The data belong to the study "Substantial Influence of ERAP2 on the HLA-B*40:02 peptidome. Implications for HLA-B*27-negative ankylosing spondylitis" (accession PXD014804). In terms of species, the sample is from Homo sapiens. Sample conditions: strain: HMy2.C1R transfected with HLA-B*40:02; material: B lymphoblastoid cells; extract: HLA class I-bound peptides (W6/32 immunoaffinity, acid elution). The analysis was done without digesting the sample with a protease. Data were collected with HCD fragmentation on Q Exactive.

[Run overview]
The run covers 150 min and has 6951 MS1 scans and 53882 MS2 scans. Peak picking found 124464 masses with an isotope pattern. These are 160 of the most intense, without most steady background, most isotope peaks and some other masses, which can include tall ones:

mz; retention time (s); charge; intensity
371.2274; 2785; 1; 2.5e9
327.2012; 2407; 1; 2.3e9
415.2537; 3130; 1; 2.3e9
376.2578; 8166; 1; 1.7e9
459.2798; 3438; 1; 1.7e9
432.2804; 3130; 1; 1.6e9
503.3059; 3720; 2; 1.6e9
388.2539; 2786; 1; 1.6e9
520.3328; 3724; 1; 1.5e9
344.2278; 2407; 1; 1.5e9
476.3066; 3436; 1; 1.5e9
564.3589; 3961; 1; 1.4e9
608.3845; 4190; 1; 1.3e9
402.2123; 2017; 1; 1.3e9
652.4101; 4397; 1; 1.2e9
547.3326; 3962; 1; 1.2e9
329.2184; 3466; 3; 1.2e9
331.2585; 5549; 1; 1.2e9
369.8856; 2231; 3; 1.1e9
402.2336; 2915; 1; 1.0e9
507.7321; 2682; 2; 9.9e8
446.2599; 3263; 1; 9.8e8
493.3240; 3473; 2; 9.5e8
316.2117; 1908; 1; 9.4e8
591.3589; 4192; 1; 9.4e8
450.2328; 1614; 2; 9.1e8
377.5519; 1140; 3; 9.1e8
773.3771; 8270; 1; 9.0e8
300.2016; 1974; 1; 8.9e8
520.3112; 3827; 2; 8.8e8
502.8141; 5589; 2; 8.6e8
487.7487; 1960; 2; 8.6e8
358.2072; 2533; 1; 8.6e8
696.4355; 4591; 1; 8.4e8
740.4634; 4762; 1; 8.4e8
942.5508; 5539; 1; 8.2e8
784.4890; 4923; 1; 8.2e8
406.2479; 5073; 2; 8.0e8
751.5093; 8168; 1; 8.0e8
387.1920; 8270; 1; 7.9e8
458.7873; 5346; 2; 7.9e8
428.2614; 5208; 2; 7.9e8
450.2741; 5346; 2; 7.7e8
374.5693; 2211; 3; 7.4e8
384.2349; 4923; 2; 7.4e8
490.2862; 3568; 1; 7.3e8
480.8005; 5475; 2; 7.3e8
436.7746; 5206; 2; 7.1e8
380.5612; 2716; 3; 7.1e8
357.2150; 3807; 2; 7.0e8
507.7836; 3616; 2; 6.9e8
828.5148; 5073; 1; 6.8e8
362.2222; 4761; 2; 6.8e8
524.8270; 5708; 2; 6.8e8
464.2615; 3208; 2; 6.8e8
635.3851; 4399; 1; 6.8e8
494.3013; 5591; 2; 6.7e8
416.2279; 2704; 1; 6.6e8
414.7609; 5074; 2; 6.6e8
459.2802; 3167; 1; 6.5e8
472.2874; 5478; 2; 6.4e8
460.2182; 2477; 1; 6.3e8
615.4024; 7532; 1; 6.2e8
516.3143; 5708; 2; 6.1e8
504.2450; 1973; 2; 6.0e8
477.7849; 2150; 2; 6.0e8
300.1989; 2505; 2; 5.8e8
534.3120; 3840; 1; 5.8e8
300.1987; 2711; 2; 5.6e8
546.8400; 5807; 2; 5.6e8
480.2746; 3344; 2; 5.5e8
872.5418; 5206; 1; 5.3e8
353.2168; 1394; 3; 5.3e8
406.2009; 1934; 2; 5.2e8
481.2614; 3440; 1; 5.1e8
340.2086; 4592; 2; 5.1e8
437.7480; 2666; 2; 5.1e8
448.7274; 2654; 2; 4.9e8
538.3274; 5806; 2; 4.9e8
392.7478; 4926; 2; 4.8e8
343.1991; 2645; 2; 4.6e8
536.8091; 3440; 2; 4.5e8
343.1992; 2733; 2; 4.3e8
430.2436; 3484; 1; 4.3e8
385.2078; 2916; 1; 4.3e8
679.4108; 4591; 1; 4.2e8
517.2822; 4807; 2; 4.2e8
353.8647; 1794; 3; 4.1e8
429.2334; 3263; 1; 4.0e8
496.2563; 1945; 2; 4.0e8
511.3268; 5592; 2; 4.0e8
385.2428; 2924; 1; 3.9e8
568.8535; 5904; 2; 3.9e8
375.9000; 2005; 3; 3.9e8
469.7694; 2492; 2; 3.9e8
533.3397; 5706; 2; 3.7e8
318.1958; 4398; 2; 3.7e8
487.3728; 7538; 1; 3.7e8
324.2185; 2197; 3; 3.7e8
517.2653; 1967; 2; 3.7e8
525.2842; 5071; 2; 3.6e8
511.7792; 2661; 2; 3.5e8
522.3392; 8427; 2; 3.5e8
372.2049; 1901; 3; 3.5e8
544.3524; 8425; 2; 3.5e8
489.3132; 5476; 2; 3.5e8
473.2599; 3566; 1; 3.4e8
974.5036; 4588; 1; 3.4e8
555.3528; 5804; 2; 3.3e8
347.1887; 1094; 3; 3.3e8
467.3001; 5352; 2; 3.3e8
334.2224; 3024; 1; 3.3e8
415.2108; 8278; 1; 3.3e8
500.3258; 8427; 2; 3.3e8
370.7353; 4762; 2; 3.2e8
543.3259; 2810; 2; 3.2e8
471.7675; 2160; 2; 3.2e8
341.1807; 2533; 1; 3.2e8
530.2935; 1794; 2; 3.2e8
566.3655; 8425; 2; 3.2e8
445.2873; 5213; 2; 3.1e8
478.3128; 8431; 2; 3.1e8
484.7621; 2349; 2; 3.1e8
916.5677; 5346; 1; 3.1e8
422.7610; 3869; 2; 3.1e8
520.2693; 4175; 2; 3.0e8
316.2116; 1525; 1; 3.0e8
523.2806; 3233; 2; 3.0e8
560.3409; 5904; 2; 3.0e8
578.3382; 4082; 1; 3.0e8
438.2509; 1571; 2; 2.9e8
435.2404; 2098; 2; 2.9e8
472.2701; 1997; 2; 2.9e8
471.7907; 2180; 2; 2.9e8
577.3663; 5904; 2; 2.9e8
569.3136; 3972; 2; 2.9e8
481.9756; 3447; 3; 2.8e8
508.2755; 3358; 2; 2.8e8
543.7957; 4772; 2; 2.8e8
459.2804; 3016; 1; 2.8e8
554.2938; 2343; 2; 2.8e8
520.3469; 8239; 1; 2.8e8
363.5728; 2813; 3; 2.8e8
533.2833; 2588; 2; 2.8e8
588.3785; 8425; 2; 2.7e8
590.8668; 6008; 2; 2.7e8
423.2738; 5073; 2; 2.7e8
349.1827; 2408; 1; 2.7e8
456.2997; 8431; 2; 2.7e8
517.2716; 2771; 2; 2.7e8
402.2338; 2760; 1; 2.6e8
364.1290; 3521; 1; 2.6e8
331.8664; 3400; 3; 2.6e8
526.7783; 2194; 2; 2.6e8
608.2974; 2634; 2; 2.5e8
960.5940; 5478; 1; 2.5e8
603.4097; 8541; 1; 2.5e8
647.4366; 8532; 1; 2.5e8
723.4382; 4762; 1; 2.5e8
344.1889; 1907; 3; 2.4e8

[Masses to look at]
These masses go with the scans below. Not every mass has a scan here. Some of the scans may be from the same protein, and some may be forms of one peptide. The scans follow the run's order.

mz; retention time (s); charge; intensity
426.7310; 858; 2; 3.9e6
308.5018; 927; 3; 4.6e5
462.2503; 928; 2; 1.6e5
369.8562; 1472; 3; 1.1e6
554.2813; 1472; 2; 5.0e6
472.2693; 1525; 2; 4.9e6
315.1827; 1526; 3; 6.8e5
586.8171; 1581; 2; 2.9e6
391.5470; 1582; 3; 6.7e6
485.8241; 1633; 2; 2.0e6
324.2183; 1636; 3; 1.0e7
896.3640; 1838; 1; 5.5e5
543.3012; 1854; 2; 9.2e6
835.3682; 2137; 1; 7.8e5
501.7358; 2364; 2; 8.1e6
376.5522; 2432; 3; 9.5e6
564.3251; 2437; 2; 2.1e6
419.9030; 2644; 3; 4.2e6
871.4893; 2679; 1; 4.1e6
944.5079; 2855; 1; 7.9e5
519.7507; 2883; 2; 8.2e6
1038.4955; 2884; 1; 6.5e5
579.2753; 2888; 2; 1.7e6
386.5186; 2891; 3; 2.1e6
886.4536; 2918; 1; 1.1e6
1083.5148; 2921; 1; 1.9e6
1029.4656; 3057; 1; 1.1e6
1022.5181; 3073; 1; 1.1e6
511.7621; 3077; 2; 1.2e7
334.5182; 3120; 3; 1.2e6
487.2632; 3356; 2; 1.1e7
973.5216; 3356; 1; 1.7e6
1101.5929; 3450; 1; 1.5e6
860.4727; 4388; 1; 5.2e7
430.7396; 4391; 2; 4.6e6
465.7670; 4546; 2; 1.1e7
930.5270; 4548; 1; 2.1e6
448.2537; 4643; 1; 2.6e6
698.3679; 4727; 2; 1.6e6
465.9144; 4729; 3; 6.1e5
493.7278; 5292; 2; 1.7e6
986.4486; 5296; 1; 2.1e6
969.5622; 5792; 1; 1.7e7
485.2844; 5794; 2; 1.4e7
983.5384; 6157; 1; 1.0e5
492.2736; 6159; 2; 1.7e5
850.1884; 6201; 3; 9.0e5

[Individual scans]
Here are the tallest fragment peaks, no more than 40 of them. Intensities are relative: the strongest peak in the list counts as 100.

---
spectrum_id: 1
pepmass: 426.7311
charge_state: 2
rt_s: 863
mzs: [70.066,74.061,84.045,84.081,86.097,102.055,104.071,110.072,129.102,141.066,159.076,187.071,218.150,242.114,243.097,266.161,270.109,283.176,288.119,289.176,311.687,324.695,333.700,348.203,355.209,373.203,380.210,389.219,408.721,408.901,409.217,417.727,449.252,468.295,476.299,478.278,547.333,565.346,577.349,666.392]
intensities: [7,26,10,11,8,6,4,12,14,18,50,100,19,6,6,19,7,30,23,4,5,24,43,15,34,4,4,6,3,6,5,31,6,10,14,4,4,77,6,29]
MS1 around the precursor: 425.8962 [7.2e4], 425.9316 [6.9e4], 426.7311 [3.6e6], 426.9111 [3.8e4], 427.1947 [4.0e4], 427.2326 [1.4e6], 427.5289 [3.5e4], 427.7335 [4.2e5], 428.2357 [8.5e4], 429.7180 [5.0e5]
Candidate: GETPIHKA
Confidence: near certain
Other contenders: none
Protein: Ankyrin repeat domain-containing protein 10 (ANKRD10, Q9NXR5)
Ions assigned:
y2 218.15
y3 355.21
y4 468.30
y5 565.35
y5(2+) 283.18
y6 666.39
y6(2+) 333.70
b2 187.07
b3 288.12
y6-18(2+) 324.70
y7-18(2+) 389.22
b3-18 270.11
b7-18(2+) 373.20
a2 159.08
precursor-18(2+) 417.73
int. HK 266.16
int. PIH 348.20
int. TPIH 449.25
int. PIHK 476.30
imm(P) 70.07
imm(T) 74.06
imm(E-18) 84.05
imm(K-17) 84.08
imm(L/I) 86.10
imm(E) 102.06
imm(H) 110.07

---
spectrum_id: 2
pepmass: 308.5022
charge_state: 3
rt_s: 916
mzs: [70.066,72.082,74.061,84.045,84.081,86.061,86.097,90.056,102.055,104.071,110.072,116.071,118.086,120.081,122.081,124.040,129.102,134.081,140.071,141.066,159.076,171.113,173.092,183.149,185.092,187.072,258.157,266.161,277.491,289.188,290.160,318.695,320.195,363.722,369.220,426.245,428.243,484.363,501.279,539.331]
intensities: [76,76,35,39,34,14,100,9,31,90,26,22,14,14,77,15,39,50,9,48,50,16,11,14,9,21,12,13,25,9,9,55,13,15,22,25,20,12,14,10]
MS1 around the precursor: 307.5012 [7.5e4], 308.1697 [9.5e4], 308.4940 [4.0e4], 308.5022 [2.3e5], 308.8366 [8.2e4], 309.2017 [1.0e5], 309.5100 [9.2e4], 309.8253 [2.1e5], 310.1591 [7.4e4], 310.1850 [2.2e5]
Relative to scan 1, the neutral mass is about 71.04 Da heavier. Shared peaks include that scan's b2. Shifted by that mass, divided by the ion's charge: that scan's y2 to 289.19 (y3 here), y3 to 426.25 (y4 here), y4 to 539.33 (y5 here), y5(2+) to 318.70 (y6(2+) here), y6(2+) to 369.22 (y7(2+) here).
Candidate: GETPIHKAA
Confidence: near certain
Other contenders: none
Protein: Ankyrin repeat domain-containing protein 10 (ANKRD10, Q9NXR5)
Ions assigned:
y1 90.06
y3 289.19
y4 426.25
y5 539.33
y6(2+) 318.70
y7(2+) 369.22
b2 187.07
a2 159.08
imm(P) 70.07
imm(T) 74.06
imm(E-18) 84.05
imm(K-17) 84.08
imm(L/I) 86.10
imm(E) 102.06
imm(H) 110.07

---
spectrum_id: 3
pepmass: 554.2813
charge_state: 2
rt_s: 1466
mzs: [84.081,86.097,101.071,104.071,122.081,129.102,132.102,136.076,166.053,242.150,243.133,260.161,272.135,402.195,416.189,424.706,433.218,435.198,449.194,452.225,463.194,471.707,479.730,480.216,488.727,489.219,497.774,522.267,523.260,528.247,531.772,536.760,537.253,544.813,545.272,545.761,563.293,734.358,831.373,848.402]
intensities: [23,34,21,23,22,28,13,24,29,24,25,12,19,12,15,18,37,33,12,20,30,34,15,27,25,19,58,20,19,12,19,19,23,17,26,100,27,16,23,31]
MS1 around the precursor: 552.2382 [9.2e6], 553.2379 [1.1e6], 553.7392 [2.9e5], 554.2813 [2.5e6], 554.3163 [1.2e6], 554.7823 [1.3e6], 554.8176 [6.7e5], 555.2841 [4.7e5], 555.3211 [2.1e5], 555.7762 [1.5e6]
Candidate: RDYKNGNQL
Confidence: near certain
Other contenders: none
Protein: Chromodomain-helicase-DNA-binding protein 9 (CHD9, Q3L8U1)
Ions assigned:
y1 132.10
y2 260.16
y5 545.27
b2 272.14
b3 435.20
b4 563.29
b6 734.36
b7 848.40
b7(2+) 424.71
b8(2+) 488.73
y2-18 242.15
y2-17 243.13
y5-17 528.25
b7-17 831.37
b7-17(2+) 416.19
b8-18(2+) 479.73
b8-17(2+) 480.22
precursor-17(2+) 545.76
imm(K-17) 84.08
imm(L/I) 86.10
imm(Q) 101.07
imm(Y) 136.08

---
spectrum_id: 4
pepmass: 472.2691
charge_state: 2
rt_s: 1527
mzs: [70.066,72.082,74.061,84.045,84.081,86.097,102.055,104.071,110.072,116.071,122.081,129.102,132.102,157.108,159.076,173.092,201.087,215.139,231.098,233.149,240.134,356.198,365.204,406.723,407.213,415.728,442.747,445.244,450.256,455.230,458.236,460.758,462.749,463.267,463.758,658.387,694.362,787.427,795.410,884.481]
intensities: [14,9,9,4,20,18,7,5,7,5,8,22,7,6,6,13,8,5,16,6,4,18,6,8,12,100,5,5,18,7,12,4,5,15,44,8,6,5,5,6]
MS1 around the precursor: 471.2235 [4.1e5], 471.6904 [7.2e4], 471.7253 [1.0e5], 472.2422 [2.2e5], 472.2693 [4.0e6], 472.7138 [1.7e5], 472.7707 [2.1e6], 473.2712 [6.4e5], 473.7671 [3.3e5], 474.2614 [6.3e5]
Candidate: RETAPRTI
Confidence: near certain
Other contenders: none
Protein: Ataxin-10 (ATXN10, Q9UBB4)
Ions assigned:
y1 132.10
y2 233.15
y6 658.39
y7 787.43
b4 458.24
b6(2+) 356.20
b7(2+) 406.72
y2-18 215.14
b6-17 694.36
b7-17 795.41
precursor-18(2+) 463.27
precursor-17(2+) 463.76
imm(P) 70.07
imm(T) 74.06
imm(E-18) 84.05
imm(L/I) 86.10
imm(E) 102.06

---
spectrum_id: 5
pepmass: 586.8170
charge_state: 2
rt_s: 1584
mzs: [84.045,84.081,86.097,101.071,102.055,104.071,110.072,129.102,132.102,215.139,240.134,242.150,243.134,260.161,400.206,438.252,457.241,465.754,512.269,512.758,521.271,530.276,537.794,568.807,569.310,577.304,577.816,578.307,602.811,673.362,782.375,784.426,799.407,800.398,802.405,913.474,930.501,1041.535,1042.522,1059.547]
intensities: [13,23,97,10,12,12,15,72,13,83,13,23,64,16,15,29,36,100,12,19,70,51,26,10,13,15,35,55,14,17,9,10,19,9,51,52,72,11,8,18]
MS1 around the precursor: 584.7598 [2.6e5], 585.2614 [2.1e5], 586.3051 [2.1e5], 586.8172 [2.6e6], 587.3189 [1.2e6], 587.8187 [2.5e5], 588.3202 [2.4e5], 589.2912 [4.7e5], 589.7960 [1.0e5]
Candidate: LEKERQEQL
Confidence: near certain
Other contenders: none
Protein: Nuclear factor erythroid 2-related factor 2 (NFE2L2, Q16236)
Ions assigned:
y1 132.10
y2 260.16
y5 673.36
y6 802.41
y7 930.50
y7(2+) 465.75
y8 1059.55
y8(2+) 530.28
b2 243.13
b6 784.43
b7 913.47
b7(2+) 457.24
b8 1041.54
b8(2+) 521.27
y2-18 242.15
y8-17 1042.52
b8-18(2+) 512.27
b8-17(2+) 512.76
a2 215.14
precursor-18(2+) 577.82
precursor-17(2+) 578.31
imm(E-18) 84.05
imm(K-17) 84.08
imm(L/I) 86.10
imm(Q) 101.07
imm(E) 102.06

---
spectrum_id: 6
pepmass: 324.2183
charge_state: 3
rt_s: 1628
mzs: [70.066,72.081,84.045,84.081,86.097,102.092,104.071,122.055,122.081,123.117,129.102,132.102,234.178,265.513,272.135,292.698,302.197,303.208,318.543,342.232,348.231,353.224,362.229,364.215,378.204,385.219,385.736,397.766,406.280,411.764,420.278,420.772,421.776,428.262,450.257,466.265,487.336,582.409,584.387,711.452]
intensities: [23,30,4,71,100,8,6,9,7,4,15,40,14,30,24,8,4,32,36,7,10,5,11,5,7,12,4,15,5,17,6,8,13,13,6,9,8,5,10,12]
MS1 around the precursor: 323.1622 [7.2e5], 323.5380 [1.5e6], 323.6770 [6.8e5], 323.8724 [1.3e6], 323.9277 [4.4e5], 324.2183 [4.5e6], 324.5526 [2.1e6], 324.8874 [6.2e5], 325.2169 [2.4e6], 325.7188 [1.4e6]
Candidate: KEVRKVVL
Confidence: very likely
Other contenders: none
Protein: KRR1 small subunit processome component homolog (KRR1, Q13601)
Ions assigned:
y1 132.10
y7(2+) 421.78
b7(2+) 420.28
b6-17(2+) 362.23
b7-17(2+) 411.76
precursor-17(3+) 318.54
int. EVR 385.22
imm(V) 72.08
imm(E-18) 84.05
imm(K-17) 84.08
imm(L/I) 86.10

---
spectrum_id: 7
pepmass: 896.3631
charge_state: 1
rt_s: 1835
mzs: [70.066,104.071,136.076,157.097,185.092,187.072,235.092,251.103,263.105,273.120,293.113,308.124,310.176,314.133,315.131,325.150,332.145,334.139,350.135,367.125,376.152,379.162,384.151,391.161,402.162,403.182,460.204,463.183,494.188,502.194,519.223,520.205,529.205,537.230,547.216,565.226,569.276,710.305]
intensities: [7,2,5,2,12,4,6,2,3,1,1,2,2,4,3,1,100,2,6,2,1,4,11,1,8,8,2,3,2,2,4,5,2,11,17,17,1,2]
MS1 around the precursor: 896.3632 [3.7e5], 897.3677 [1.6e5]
Candidate: GEYSGAPSE
Confidence: near certain
Other contenders: none
Protein: ATP-citrate synthase (ACLY, P53396)
Ions assigned:
y2 235.09
y3 332.15
y4 403.18
y5 460.20
y7 710.31
b2 187.07
b3 350.14
b5 494.19
b6 565.23
y3-18 314.13
b6-18 547.22
a6 537.23
int. PS-28 157.10
int. PS 185.09
int. YS 251.10
int. EY 293.11
int. YSG 308.12
int. YSGA 379.16
imm(P) 70.07
imm(Y) 136.08

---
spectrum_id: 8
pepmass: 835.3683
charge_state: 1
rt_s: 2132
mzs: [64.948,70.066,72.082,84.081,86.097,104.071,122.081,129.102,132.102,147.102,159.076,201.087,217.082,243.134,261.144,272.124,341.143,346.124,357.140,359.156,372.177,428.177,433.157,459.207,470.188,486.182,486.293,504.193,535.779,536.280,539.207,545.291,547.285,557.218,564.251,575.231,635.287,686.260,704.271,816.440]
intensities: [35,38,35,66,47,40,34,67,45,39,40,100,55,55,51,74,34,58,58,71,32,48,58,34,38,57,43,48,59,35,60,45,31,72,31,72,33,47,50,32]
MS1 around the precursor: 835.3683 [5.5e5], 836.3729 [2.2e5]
Candidate: AEASSEEL
Confidence: very likely
Other contenders: none
Protein: Scaffold attachment factor B1 (SAFB, Q15424) (or a close relative)
Ions assigned:
y1 132.10
y2 261.14
y5 564.25
y6 635.29
b2 201.09
b3 272.12
b4 359.16
b6 575.23
b7 704.27
y2-18 243.13
y3-18 372.18
y4-18 459.21
b4-18 341.14
b5-18 428.18
b6-18 557.22
b7-18 686.26
int. AS 159.08
int. SE 217.08
int. SEE 346.12
int. SSEE 433.16
imm(L/I) 86.10

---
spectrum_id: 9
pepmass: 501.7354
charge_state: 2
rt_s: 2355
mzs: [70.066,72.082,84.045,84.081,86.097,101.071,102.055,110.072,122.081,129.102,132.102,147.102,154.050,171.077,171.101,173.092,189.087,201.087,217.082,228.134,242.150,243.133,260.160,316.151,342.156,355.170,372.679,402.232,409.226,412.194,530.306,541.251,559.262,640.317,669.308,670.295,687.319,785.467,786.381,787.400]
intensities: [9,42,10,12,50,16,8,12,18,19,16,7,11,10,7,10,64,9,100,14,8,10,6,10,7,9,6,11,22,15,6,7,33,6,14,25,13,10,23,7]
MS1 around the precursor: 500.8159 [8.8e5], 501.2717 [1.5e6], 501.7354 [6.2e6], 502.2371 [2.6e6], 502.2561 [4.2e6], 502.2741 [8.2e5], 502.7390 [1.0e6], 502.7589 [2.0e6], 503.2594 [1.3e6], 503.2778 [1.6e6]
Candidate: SEVQFGHAGA
Confidence: near certain
Other contenders: none
Protein: ATP-citrate synthase (ACLY, P53396)
Ions assigned:
y4 355.17
y5 412.19
y6 559.26
y7 687.32
y8 786.38
b2 217.08
b3 316.15
y7-17 670.30
a2 189.09
int. VQ 228.13
int. FGH 342.16
imm(V) 72.08
imm(E-18) 84.05
imm(Q) 101.07
imm(E) 102.06
imm(H) 110.07

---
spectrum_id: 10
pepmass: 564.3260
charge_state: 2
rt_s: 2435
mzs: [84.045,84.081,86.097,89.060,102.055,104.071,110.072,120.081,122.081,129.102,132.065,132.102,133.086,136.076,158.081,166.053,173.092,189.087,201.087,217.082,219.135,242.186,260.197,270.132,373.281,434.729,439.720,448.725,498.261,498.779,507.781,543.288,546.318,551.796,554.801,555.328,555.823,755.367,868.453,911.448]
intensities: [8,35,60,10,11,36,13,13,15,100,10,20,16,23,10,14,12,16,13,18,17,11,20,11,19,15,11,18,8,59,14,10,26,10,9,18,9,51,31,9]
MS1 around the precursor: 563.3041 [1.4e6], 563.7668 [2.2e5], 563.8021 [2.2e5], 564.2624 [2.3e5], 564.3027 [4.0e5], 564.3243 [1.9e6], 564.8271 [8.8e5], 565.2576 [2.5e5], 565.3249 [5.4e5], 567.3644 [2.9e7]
Candidate: REKEPDLKL
Confidence: near certain
Other contenders: none
Protein: Calcineurin-binding protein cabin-1 (CABIN1, Q9Y6J0)
Ions assigned:
y1 132.10
y2 260.20
y3 373.28
b4 543.29
b6 755.37
b7 868.45
b7(2+) 434.73
b8(2+) 498.78
y2-18 242.19
imm(E-18) 84.05
imm(K-17) 84.08
imm(L/I) 86.10
imm(E) 102.06

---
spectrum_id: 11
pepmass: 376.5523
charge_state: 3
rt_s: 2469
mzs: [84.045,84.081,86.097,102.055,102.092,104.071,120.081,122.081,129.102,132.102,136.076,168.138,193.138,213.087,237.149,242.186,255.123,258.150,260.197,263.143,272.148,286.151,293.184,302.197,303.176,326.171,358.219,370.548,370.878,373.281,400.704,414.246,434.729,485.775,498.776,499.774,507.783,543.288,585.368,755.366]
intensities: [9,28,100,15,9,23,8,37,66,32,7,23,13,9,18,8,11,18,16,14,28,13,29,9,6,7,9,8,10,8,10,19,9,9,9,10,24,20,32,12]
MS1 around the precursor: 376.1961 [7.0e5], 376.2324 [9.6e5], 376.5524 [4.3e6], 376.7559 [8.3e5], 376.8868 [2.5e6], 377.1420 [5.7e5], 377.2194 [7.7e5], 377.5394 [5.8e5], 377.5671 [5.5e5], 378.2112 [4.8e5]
The same neutral mass as scan 10, in a different charge state. The peaks in common include that scan's b4, b6, b7(2+), b8(2+), y1, y2 and y3.
Candidate: REKEPDLKL
Confidence: near certain
Other contenders: none
Protein: Calcineurin-binding protein cabin-1 (CABIN1, Q9Y6J0)
Ions assigned:
y1 132.10
y2 260.20
y3 373.28
y5(2+) 293.18
b2 286.15
b3 414.25
b4 543.29
b4(2+) 272.15
b6 755.37
b7(2+) 434.73
b8(2+) 498.78
y2-18 242.19
b4-18(2+) 263.14
precursor-18(3+) 370.55
precursor-17(3+) 370.88
int. PD 213.09
int. PDL 326.17
imm(E-18) 84.05
imm(K-17) 84.08
imm(L/I) 86.10
imm(E) 102.06

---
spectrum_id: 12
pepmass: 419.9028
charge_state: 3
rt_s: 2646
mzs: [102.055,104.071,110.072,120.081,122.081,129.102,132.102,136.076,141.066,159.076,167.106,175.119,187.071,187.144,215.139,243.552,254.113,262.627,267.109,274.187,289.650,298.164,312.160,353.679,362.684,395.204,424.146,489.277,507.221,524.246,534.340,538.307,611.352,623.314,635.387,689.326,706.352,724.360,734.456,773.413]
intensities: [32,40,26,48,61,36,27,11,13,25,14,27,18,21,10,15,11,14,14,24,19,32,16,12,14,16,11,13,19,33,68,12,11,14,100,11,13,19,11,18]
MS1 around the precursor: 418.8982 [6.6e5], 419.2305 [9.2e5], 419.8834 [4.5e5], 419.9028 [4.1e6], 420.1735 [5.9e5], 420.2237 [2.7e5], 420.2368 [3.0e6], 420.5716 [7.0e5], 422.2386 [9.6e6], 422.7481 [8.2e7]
Candidate: KEHEVTIFVR
Confidence: near certain
Other contenders: none
Protein: ATP-citrate synthase (ACLY, P53396)
Ions assigned:
y1 175.12
y2 274.19
y4 534.34
y5 635.39
y6 734.46
b3 395.20
b4 524.25
b4(2+) 262.63
b5 623.31
b5(2+) 312.16
b6 724.36
b6(2+) 362.68
b4-17 507.22
b4-17(2+) 254.11
b6-18 706.35
b6-18(2+) 353.68
int. TI-28 187.14
int. TI 215.14
int. EH 267.11
imm(E) 102.06
imm(H) 110.07
imm(F) 120.08

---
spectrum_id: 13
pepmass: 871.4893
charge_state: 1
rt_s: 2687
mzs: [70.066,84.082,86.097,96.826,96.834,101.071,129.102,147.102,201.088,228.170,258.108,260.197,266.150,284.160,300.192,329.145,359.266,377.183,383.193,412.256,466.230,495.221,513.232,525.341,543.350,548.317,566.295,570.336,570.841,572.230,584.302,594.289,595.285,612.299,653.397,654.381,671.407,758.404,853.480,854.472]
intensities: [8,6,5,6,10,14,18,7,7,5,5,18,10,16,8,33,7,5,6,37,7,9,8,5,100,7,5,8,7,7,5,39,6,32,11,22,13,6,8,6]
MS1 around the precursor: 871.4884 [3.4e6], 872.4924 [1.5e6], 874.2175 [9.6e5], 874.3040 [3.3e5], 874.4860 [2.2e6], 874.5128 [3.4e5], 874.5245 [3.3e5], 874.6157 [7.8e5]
Candidate: AEQPSVKL
Confidence: near certain
Other contenders: none
Protein: E3 ubiquitin-protein ligase TRAF7 (TRAF7, Q6Q0C0)
Ions assigned:
y2 260.20
y3 359.27
y5 543.35
y6 671.41
b2 201.09
b3 329.15
b5 513.23
b6 612.30
y5-18 525.34
y6-18 653.40
y6-17 654.38
b5-18 495.22
b6-18 594.29
a6 584.30
precursor-18 853.48
precursor-17 854.47
int. VK 228.17
int. EQ 258.11
int. PSV-18 266.15
int. PSV 284.16
int. PSVK 412.26
imm(P) 70.07
imm(K-17) 84.08
imm(L/I) 86.10
imm(Q) 101.07

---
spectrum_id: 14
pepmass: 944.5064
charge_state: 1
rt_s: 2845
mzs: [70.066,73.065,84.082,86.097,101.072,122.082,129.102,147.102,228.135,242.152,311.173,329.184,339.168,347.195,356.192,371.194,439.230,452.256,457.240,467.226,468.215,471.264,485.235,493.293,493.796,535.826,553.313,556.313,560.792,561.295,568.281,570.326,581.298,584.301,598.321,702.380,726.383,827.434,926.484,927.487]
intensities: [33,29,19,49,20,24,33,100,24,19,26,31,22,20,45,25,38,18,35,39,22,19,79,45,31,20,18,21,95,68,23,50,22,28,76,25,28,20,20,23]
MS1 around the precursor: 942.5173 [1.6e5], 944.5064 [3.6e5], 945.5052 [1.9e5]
Candidate: IEQGGIQTV
Confidence: near certain
Other contenders: none
Protein: Programmed cell death 6-interacting protein (PDCD6IP, Q8WUM4)
Ions assigned:
y3 347.20
y7 702.38
b3 371.19
b5 485.24
b6 598.32
b7 726.38
b8 827.43
y3-18 329.18
y6-18 556.31
b5-18 467.23
b5-17 468.22
b6-17 581.30
a5 457.24
a6 570.33
precursor-18 926.48
precursor-17 927.49
int. GGI 228.14
int. QGGI 356.19
imm(L/I) 86.10
imm(Q) 101.07

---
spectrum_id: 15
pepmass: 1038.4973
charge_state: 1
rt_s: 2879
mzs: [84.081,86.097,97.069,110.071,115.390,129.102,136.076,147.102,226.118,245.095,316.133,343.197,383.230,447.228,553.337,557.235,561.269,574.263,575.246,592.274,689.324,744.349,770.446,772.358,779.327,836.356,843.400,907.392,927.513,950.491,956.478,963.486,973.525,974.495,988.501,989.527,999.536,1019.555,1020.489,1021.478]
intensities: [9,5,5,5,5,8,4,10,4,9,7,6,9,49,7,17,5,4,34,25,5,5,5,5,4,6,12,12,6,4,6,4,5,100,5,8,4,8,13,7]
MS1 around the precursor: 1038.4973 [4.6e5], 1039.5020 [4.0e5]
Candidate: KDFSNPM[Oxidation]AL
Confidence: near certain
Other contenders: none
Protein: Zinc finger protein 646 (ZNF646, O15015)
Ions assigned:
y4 447.23
y5 561.27
b5 592.27
b6 689.32
b7 836.36
b8 907.39
y4-64 383.23
b5-18 574.26
b5-17 575.25
b7-64 772.36
b8-64 843.40
precursor-64 974.50
precursor-18 1020.49
precursor-17 1021.48
int. PM[Oxidation]A 316.13
imm(K-17) 84.08
imm(L/I) 86.10

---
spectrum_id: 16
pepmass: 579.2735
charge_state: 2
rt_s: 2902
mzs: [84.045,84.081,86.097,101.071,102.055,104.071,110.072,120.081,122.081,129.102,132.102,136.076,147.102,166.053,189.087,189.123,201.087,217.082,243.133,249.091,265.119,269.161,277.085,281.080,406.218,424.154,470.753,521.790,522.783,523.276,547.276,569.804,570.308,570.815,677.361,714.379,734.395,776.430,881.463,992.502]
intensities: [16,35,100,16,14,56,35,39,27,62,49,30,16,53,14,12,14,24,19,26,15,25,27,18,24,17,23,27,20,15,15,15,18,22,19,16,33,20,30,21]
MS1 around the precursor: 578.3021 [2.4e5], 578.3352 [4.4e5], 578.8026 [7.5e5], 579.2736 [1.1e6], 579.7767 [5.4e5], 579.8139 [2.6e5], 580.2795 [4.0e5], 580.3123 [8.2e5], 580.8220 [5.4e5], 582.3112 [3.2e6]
Candidate: M[Oxidation]EFSQIHHL
Confidence: near certain
Other contenders: none
Protein: Zinc finger protein 710 (ZNF710, Q8N1W2)
Ions assigned:
y1 132.10
y2 269.16
y3 406.22
y6 734.40
y7 881.46
b2 277.09
b3 424.15
y8-18 992.50
a2 249.09
precursor-64(2+) 547.28
imm(E-18) 84.05
imm(L/I) 86.10
imm(Q) 101.07
imm(E) 102.06
imm(H) 110.07
imm(F) 120.08

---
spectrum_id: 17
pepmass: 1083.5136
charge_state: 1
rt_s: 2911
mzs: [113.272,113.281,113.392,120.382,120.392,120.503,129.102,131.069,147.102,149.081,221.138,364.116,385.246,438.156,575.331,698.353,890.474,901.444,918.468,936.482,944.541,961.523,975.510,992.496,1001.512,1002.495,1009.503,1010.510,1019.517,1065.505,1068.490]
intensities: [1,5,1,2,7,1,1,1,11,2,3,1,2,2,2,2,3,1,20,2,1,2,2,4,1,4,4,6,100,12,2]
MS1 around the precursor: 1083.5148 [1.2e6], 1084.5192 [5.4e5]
Candidate: REFAVVTDM[Oxidation]
Confidence: toss-up
Other contenders: none
Protein: Ankyrin repeat domain-containing protein 10 (ANKRD10, Q9NXR5), if the peptide is right
Ions assigned:
b8 918.47
y3-18 364.12
b8-17 901.44
a8 890.47
precursor-64 1019.52
precursor-18 1065.51

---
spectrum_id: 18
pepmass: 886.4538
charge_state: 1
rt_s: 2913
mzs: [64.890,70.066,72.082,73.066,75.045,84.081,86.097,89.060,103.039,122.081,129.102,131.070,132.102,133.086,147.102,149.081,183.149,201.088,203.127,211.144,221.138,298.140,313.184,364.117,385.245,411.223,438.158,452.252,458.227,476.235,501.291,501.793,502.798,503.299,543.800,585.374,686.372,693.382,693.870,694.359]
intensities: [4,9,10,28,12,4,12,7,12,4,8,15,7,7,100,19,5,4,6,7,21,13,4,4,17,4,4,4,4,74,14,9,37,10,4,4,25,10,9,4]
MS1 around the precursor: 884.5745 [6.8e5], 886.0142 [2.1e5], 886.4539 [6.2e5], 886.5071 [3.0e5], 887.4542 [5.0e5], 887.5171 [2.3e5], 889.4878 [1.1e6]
Candidate: AEPLPSSSV
Confidence: very likely
Other contenders: none
Protein: Histone-lysine N-methyltransferase SETD1A (SETD1A, O15047)
Ions assigned:
y5 476.24
y7 686.37
b2 201.09
b3 298.14
b4 411.22
y5-18 458.23
imm(P) 70.07
imm(V) 72.08
imm(L/I) 86.10

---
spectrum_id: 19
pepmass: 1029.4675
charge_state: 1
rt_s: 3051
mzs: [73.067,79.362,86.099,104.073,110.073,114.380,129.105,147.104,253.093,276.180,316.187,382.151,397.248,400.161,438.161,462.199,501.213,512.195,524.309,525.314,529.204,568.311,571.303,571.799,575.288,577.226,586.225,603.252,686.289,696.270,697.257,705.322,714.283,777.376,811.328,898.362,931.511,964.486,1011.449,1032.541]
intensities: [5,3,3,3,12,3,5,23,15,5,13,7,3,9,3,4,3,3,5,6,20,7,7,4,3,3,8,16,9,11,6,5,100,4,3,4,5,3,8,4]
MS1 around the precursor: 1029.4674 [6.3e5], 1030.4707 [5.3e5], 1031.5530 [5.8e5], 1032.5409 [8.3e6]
Candidate: HDFEGQPSL
Confidence: near certain
Other contenders: none
Protein: Mothers against decapentaplegic homolog 4 (SMAD4, Q13485)
Ions assigned:
y3 316.19
y7 777.38
b2 253.09
b3 400.16
b4 529.20
b5 586.23
b6 714.28
b7 811.33
b8 898.36
b6-18 696.27
b6-17 697.26
a6 686.29
precursor-18 1011.45
int. FEGQ 462.20
imm(H) 110.07

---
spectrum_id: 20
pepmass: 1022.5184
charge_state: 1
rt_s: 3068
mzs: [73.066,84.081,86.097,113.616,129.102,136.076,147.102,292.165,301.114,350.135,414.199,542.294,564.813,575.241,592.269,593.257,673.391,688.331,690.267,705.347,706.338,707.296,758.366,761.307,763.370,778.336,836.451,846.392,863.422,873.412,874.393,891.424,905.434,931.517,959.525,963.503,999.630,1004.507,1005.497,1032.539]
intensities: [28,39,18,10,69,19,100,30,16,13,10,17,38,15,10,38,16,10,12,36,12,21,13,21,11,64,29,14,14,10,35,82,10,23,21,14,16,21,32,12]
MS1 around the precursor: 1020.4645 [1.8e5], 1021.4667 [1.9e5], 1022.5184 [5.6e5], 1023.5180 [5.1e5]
Candidate: GEYKDNALL
Confidence: near certain
Other contenders: none
Protein: Syntaxin-binding protein 1 (STXBP1, P61764)
Ions assigned:
y6 673.39
y7 836.45
b3 350.14
b5 593.26
b6 707.30
b7 778.34
b8 891.42
b5-18 575.24
b6-17 690.27
b7-17 761.31
b8-18 873.41
b8-17 874.39
a8 863.42
precursor-18 1004.51
precursor-17 1005.50
int. YK 292.17
int. DNA 301.11
int. DNAL 414.20
imm(K-17) 84.08
imm(L/I) 86.10
imm(Y) 136.08

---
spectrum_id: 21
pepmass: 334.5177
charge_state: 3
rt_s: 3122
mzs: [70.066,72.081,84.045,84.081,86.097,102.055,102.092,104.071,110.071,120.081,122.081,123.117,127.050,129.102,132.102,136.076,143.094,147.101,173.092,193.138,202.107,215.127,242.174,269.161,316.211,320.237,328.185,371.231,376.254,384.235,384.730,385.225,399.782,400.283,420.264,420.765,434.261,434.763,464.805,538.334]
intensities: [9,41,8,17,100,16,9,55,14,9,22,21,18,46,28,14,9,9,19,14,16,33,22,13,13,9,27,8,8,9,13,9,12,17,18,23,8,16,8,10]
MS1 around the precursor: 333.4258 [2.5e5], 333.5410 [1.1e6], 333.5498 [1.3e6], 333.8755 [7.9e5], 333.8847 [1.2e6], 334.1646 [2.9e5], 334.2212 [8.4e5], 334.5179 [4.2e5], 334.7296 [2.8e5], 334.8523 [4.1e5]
Candidate: GDYKAVVHL
Confidence: toss-up
Other contenders: none
Protein: Calcineurin-binding protein cabin-1 (CABIN1, Q9Y6J0), if the peptide is right
Ions assigned:
y1 132.10
y2 269.16
y5 538.33
imm(V) 72.08
imm(K-17) 84.08
imm(L/I) 86.10
imm(H) 110.07
imm(Y) 136.08

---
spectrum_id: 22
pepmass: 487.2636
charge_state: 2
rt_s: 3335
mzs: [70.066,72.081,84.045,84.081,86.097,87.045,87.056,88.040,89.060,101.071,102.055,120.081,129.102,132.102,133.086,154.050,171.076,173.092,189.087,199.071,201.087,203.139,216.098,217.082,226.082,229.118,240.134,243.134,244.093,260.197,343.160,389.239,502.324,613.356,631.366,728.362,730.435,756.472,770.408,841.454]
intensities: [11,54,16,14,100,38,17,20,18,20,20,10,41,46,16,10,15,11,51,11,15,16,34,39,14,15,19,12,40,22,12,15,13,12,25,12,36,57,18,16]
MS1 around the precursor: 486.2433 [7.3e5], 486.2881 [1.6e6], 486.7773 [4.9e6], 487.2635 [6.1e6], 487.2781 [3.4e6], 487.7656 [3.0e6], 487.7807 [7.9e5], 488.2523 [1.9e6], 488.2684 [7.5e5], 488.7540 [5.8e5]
Candidate: NEVEIEKL
Confidence: near certain
Other contenders: none
Protein: Structural maintenance of chromosomes protein 1A (SMC1A, Q14683)
Ions assigned:
y1 132.10
y2 260.20
y3 389.24
y4 502.32
y5 631.37
y6 730.44
b2 244.09
b3 343.16
y5-18 613.36
b2-18 226.08
a1 87.06
a2 216.10
int. EV 229.12
int. EI 243.13
imm(V) 72.08
imm(E-18) 84.05
imm(K-17) 84.08
imm(L/I) 86.10
imm(E) 102.06

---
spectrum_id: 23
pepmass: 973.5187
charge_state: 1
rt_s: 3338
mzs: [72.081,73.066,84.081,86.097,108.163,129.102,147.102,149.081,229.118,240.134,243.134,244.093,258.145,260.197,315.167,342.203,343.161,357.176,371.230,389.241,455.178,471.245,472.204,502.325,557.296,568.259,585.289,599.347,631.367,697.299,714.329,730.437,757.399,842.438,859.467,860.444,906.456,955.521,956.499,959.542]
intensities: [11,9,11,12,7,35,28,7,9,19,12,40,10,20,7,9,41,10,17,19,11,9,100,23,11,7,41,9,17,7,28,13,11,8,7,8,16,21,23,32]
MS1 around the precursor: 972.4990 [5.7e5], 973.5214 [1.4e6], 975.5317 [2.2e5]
Same neutral mass as scan 22, in a different charge state and at about the same time. Recurring here: that scan's b2, b3, y2, y3, y4, y5 and y6.
Candidate: NEVEIEKL
Confidence: near certain
Other contenders: none
Protein: Structural maintenance of chromosomes protein 1A (SMC1A, Q14683)
Ions assigned:
y2 260.20
y3 389.24
y4 502.33
y5 631.37
y6 730.44
b2 244.09
b3 343.16
b4 472.20
b5 585.29
b6 714.33
y3-18 371.23
b4-17 455.18
b5-17 568.26
b6-17 697.30
a3 315.17
a5 557.30
precursor-18 955.52
precursor-17 956.50
int. EV 229.12
int. EK-18 240.13
int. EI 243.13
int. EK 258.15
int. VEI 342.20
int. EVEI 471.25
imm(V) 72.08
imm(K-17) 84.08
imm(L/I) 86.10

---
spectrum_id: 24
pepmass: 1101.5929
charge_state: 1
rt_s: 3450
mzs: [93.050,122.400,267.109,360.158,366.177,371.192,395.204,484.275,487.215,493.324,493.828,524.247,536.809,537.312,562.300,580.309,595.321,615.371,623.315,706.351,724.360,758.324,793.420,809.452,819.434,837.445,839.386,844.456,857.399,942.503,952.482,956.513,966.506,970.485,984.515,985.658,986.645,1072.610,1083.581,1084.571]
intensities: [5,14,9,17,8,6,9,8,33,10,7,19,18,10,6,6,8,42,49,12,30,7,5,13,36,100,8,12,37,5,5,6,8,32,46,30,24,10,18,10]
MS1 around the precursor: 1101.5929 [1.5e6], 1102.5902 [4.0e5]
Relative to scan 12, the neutral mass is about 156.10 Da lighter. Shared peaks include that scan's b3, b4, b5 and b6.
Candidate: KEHEVTIFV
Confidence: near certain
Other contenders: none
Protein: ATP-citrate synthase (ACLY, P53396)
Ions assigned:
y7 844.46
b3 395.20
b4 524.25
b5 623.32
b6 724.36
b7 837.45
b8 984.52
b6-18 706.35
b7-18 819.43
b8-18 966.51
a5 595.32
a7 809.45
precursor-18 1083.58
precursor-17 1084.57
int. EH 267.11
int. HEV 366.18

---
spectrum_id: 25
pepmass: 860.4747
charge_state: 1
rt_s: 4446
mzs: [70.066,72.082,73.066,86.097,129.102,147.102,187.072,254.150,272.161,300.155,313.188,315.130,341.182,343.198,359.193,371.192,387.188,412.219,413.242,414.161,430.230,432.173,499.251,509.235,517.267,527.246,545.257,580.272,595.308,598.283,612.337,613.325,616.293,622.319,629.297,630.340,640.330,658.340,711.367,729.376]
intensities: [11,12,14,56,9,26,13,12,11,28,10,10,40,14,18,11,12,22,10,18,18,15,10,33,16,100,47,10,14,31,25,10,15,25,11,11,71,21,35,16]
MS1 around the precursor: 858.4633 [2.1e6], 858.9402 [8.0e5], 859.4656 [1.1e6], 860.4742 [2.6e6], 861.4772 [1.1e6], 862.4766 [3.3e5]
Candidate: GEISGTIAI
Confidence: near certain
Other contenders: none
Protein: Protein FRG1 (FRG1, Q14331)
Ions assigned:
b2 187.07
b3 300.16
b4 387.19
b6 545.26
b7 658.34
b8 729.38
b6-18 527.25
b7-18 640.33
b8-18 711.37
a3 272.16
a4 359.19
int. GTIA 343.20
imm(L/I) 86.10

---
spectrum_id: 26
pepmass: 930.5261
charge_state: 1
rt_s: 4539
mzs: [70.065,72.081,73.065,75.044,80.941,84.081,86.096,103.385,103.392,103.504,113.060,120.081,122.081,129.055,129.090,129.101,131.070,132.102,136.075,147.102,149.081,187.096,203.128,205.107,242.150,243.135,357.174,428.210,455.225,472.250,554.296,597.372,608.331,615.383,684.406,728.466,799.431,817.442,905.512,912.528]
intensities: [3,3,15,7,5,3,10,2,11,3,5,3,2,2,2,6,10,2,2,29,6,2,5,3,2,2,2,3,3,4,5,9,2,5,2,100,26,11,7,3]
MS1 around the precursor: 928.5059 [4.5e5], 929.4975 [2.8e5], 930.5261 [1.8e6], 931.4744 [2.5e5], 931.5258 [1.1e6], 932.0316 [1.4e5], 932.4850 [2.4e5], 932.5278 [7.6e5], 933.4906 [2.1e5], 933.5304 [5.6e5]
Candidate: SDLRVIDL
Confidence: very likely
Other contenders: SIDRVLDI [long shot]
The fragments do not clearly separate these candidates.
Protein: Scaffold attachment factor B1 (SAFB, Q15424)
Ions assigned, taking the likeliest candidate:
y1 132.10
y5 615.38
y6 728.47
b4 472.25
b6 684.41
b7 799.43
y5-18 597.37
b4-17 455.23
b5-17 554.30
imm(V) 72.08
imm(L/I) 86.10

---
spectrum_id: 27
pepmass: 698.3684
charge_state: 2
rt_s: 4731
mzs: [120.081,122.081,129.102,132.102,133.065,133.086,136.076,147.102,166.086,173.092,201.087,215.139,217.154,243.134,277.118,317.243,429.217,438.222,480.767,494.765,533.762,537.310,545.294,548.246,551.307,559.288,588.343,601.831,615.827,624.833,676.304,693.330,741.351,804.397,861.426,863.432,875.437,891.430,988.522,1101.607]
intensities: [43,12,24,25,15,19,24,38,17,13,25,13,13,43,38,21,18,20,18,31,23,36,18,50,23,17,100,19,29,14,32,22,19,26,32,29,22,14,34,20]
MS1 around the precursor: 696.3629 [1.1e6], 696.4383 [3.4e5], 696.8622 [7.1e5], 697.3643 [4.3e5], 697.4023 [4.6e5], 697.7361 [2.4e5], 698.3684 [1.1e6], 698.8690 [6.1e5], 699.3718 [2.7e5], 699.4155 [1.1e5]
Candidate: REFDQKALLEF
Confidence: near certain
Other contenders: none
Protein: Guanine nucleotide-binding protein subunit alpha-12 (GNA12, Q03113)
Ions assigned:
y1 166.09
b4 548.25
b5 676.30
b6 804.40
b7 875.44
b7(2+) 438.22
b8 988.52
b8(2+) 494.77
b9 1101.61
b9(2+) 551.31
b10(2+) 615.83
y2-18 277.12
b7-18(2+) 429.22
imm(F) 120.08

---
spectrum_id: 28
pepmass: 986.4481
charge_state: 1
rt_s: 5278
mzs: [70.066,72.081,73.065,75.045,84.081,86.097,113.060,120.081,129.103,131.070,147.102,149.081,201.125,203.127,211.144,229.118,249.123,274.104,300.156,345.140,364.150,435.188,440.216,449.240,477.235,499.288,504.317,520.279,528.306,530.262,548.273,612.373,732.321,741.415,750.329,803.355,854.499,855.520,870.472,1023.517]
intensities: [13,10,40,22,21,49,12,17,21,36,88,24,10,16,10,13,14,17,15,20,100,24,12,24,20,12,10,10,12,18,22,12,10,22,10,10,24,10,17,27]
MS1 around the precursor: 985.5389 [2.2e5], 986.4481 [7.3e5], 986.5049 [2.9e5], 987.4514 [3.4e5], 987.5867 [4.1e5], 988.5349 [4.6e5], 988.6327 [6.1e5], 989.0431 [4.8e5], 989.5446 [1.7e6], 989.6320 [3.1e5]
Candidate: TFDIASDAF
Confidence: near certain
Other contenders: none
Protein: Calcium-binding protein 39 (CAB39, Q9Y376) (or a close relative)
Ions assigned:
b2 249.12
b3 364.15
b4 477.24
b5 548.27
b7 750.33
b5-18 530.26
b7-18 732.32
b8-18 803.36
a4 449.24
a5 520.28
int. ASD 274.10
int. DIA 300.16
int. ASDA 345.14
imm(L/I) 86.10
imm(F) 120.08

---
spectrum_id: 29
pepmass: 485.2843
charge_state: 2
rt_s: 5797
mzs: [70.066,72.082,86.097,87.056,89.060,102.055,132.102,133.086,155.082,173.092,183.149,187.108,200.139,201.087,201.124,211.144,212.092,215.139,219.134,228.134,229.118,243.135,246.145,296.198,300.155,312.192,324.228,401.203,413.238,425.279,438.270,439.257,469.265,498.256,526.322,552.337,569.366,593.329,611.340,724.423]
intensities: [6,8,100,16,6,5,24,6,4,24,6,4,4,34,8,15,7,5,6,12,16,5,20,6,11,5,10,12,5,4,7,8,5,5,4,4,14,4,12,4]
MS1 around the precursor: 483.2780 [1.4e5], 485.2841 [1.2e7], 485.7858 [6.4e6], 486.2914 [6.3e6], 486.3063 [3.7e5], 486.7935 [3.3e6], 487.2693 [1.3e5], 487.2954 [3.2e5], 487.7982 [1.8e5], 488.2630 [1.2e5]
Candidate: AEVTPLLNL
Confidence: near certain
Other contenders: none
Protein: Survival of motor neuron-related-splicing factor 30 (SMNDC1, O75940)
Ions assigned:
y1 132.10
y2 246.15
y5 569.37
b2 201.09
b3 300.16
b4 401.20
b5 498.26
b6 611.34
b7 724.42
y2-18 228.13
y2-17 229.12
y5-17 552.34
b6-18 593.33
a2 173.09
int. PL-28 183.15
int. VT 201.12
int. PL 211.14
int. TPL 312.19
int. PLL 324.23
int. TPLL 425.28
int. PLLN 438.27
imm(P) 70.07
imm(V) 72.08
imm(L/I) 86.10
imm(N) 87.06
imm(E) 102.06

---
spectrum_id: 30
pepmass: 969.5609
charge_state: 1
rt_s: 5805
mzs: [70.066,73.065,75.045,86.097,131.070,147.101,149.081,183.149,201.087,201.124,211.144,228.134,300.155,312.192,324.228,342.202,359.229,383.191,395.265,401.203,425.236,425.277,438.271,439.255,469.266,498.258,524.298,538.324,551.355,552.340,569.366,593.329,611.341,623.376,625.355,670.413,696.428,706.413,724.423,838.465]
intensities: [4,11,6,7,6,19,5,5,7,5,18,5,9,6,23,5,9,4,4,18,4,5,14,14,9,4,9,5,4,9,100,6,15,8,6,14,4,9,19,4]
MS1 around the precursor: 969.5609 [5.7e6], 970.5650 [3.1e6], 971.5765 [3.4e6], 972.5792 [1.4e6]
The same neutral mass as scan 29, at another charge and at about the same time. Shared peaks include that scan's b2, b3, b4, b5, b6, b7 and y5.
Candidate: AEVTPLLNL
Confidence: very likely
Other contenders: GELTPILVQ [long shot]
The fragments do not clearly separate these candidates.
Protein: Survival of motor neuron-related-splicing factor 30 (SMNDC1, O75940)
Ions assigned, taking the likeliest candidate:
y3 359.23
y5 569.37
y6 670.41
b2 201.09
b3 300.16
b4 401.20
b5 498.26
b6 611.34
b7 724.42
b8 838.47
y2-18 228.13
y5-17 552.34
b4-18 383.19
b6-18 593.33
b7-18 706.41
a7 696.43
int. PL-28 183.15
int. VT 201.12
int. PL 211.14
int. TPL 312.19
int. PLL 324.23
int. TPLL 425.28
int. PLLN 438.27
imm(P) 70.07
imm(L/I) 86.10

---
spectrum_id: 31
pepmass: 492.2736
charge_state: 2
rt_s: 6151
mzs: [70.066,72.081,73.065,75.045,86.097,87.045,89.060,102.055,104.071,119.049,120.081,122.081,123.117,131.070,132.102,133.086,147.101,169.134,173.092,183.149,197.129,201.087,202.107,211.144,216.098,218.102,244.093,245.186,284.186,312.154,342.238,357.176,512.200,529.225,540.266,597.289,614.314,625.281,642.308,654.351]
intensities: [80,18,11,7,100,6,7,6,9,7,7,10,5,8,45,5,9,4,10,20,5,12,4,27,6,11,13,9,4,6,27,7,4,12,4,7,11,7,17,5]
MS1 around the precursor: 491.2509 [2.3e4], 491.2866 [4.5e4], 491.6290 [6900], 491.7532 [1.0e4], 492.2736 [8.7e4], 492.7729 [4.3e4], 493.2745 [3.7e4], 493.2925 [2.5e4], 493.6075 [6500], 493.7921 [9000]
Candidate: NELDGIPLI
Confidence: very likely
Other contenders: none
Protein: Ataxin-10 (ATXN10, Q9UBB4)
Ions assigned:
y1 132.10
y2 245.19
y3 342.24
b2 244.09
b3 357.18
b5 529.23
b6 642.31
b5-17 512.20
b6-17 625.28
a2 216.10
a6 614.31
int. IP-28 183.15
int. IP 211.14
imm(P) 70.07
imm(L/I) 86.10
imm(E) 102.06

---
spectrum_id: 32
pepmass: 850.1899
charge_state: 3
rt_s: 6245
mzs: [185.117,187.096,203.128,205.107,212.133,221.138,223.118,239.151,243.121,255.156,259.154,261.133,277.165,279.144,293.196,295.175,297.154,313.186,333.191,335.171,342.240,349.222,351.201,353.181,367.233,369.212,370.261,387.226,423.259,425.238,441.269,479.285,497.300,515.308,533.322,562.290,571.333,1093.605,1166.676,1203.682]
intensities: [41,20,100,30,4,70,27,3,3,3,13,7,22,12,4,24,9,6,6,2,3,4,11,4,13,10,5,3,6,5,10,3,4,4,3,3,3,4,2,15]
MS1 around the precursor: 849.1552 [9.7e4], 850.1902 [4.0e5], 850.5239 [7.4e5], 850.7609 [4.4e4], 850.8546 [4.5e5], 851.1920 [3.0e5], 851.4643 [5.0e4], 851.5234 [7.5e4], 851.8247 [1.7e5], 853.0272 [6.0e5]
Candidate: no confident match

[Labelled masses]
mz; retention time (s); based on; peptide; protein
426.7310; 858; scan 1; GETPIHKA; ANKRD10
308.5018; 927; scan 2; GETPIHKAA; ANKRD10
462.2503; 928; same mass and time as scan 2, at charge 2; GETPIHKAA; ANKRD10
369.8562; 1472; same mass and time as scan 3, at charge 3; RDYKNGNQL; CHD9
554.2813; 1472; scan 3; RDYKNGNQL; CHD9
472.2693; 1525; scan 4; RETAPRTI; ATXN10
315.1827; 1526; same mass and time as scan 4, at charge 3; RETAPRTI; ATXN10
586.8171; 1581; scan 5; LEKERQEQL; NFE2L2
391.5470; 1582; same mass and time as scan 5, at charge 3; LEKERQEQL; NFE2L2
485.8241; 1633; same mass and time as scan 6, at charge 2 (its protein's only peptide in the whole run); KEVRKVVL; KRR1 (rests on one peptide)
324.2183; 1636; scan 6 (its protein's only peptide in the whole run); KEVRKVVL; KRR1 (rests on one peptide)
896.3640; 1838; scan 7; GEYSGAPSE; ACLY
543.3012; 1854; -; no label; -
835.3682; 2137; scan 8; AEASSEEL; SAFB (or a close relative)
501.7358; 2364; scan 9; SEVQFGHAGA; ACLY
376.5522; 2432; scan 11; REKEPDLKL; CABIN1
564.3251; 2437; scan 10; REKEPDLKL; CABIN1
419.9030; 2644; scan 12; KEHEVTIFVR; ACLY
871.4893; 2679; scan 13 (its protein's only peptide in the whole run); AEQPSVKL; TRAF7 (rests on one peptide)
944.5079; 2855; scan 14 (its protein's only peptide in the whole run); IEQGGIQTV; PDCD6IP (rests on one peptide)
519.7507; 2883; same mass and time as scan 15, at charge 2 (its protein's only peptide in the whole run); KDFSNPM[Oxidation]AL; ZNF646 (rests on one peptide)
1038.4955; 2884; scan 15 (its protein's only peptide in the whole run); KDFSNPM[Oxidation]AL; ZNF646 (rests on one peptide)
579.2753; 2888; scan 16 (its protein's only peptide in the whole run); M[Oxidation]EFSQIHHL; ZNF710 (rests on one peptide)
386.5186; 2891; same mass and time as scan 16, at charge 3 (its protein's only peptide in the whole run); M[Oxidation]EFSQIHHL; ZNF710 (rests on one peptide)
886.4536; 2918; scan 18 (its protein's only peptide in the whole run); AEPLPSSSV; SETD1A (rests on one peptide)
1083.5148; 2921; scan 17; REFAVVTDM[Oxidation] (uncertain); ANKRD10, if the peptide is right
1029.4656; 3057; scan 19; HDFEGQPSL; SMAD4
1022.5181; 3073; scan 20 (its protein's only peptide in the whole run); GEYKDNALL; STXBP1 (rests on one peptide)
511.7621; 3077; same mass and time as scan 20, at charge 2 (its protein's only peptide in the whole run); GEYKDNALL; STXBP1 (rests on one peptide)
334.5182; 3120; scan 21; GDYKAVVHL (uncertain); CABIN1, if the peptide is right
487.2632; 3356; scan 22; NEVEIEKL; SMC1A
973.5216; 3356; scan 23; NEVEIEKL; SMC1A
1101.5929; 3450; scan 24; KEHEVTIFV; ACLY
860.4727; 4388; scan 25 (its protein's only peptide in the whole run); GEISGTIAI; FRG1 (rests on one peptide)
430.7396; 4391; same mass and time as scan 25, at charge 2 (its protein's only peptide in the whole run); GEISGTIAI; FRG1 (rests on one peptide)
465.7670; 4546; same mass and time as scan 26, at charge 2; SDLRVIDL; SAFB
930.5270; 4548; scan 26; SDLRVIDL; SAFB
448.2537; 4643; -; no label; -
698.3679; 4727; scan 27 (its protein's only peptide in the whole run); REFDQKALLEF; GNA12 (rests on one peptide)
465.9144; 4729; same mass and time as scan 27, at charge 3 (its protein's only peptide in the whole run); REFDQKALLEF; GNA12 (rests on one peptide)
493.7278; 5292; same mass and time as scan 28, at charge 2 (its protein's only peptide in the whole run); TFDIASDAF; CAB39 (or a close relative) (rests on one peptide)
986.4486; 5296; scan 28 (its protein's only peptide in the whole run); TFDIASDAF; CAB39 (or a close relative) (rests on one peptide)
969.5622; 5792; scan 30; AEVTPLLNL; SMNDC1
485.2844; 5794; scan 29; AEVTPLLNL; SMNDC1
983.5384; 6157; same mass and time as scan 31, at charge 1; NELDGIPLI; ATXN10
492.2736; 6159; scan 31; NELDGIPLI; ATXN10
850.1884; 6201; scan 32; no label; -

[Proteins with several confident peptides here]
- Scans 1 and 2: 2 peptides of Ankyrin repeat domain-containing protein 10 (ANKRD10, Q9NXR5). These scans cover residues 125-133 of its 420 residues. Scan 17 may belong here too.
- Scans 4 and 31: 2 peptides of Ataxin-10 (ATXN10, Q9UBB4). These scans cover residues 39-46 and 393-401 of its 475 residues.
- Scans 7, 9, 12 and 24: 4 peptides of ATP-citrate synthase (ACLY, P53396). These scans cover residues 305-313, 369-378 and 754-763 of its 1101 residues.
- Scans 8 and 26: 2 peptides of Scaffold attachment factor B1 (SAFB, Q15424). These scans cover residues 32-39 and 328-335 of its 915 residues. 1 of the peptides could also come from a close relative.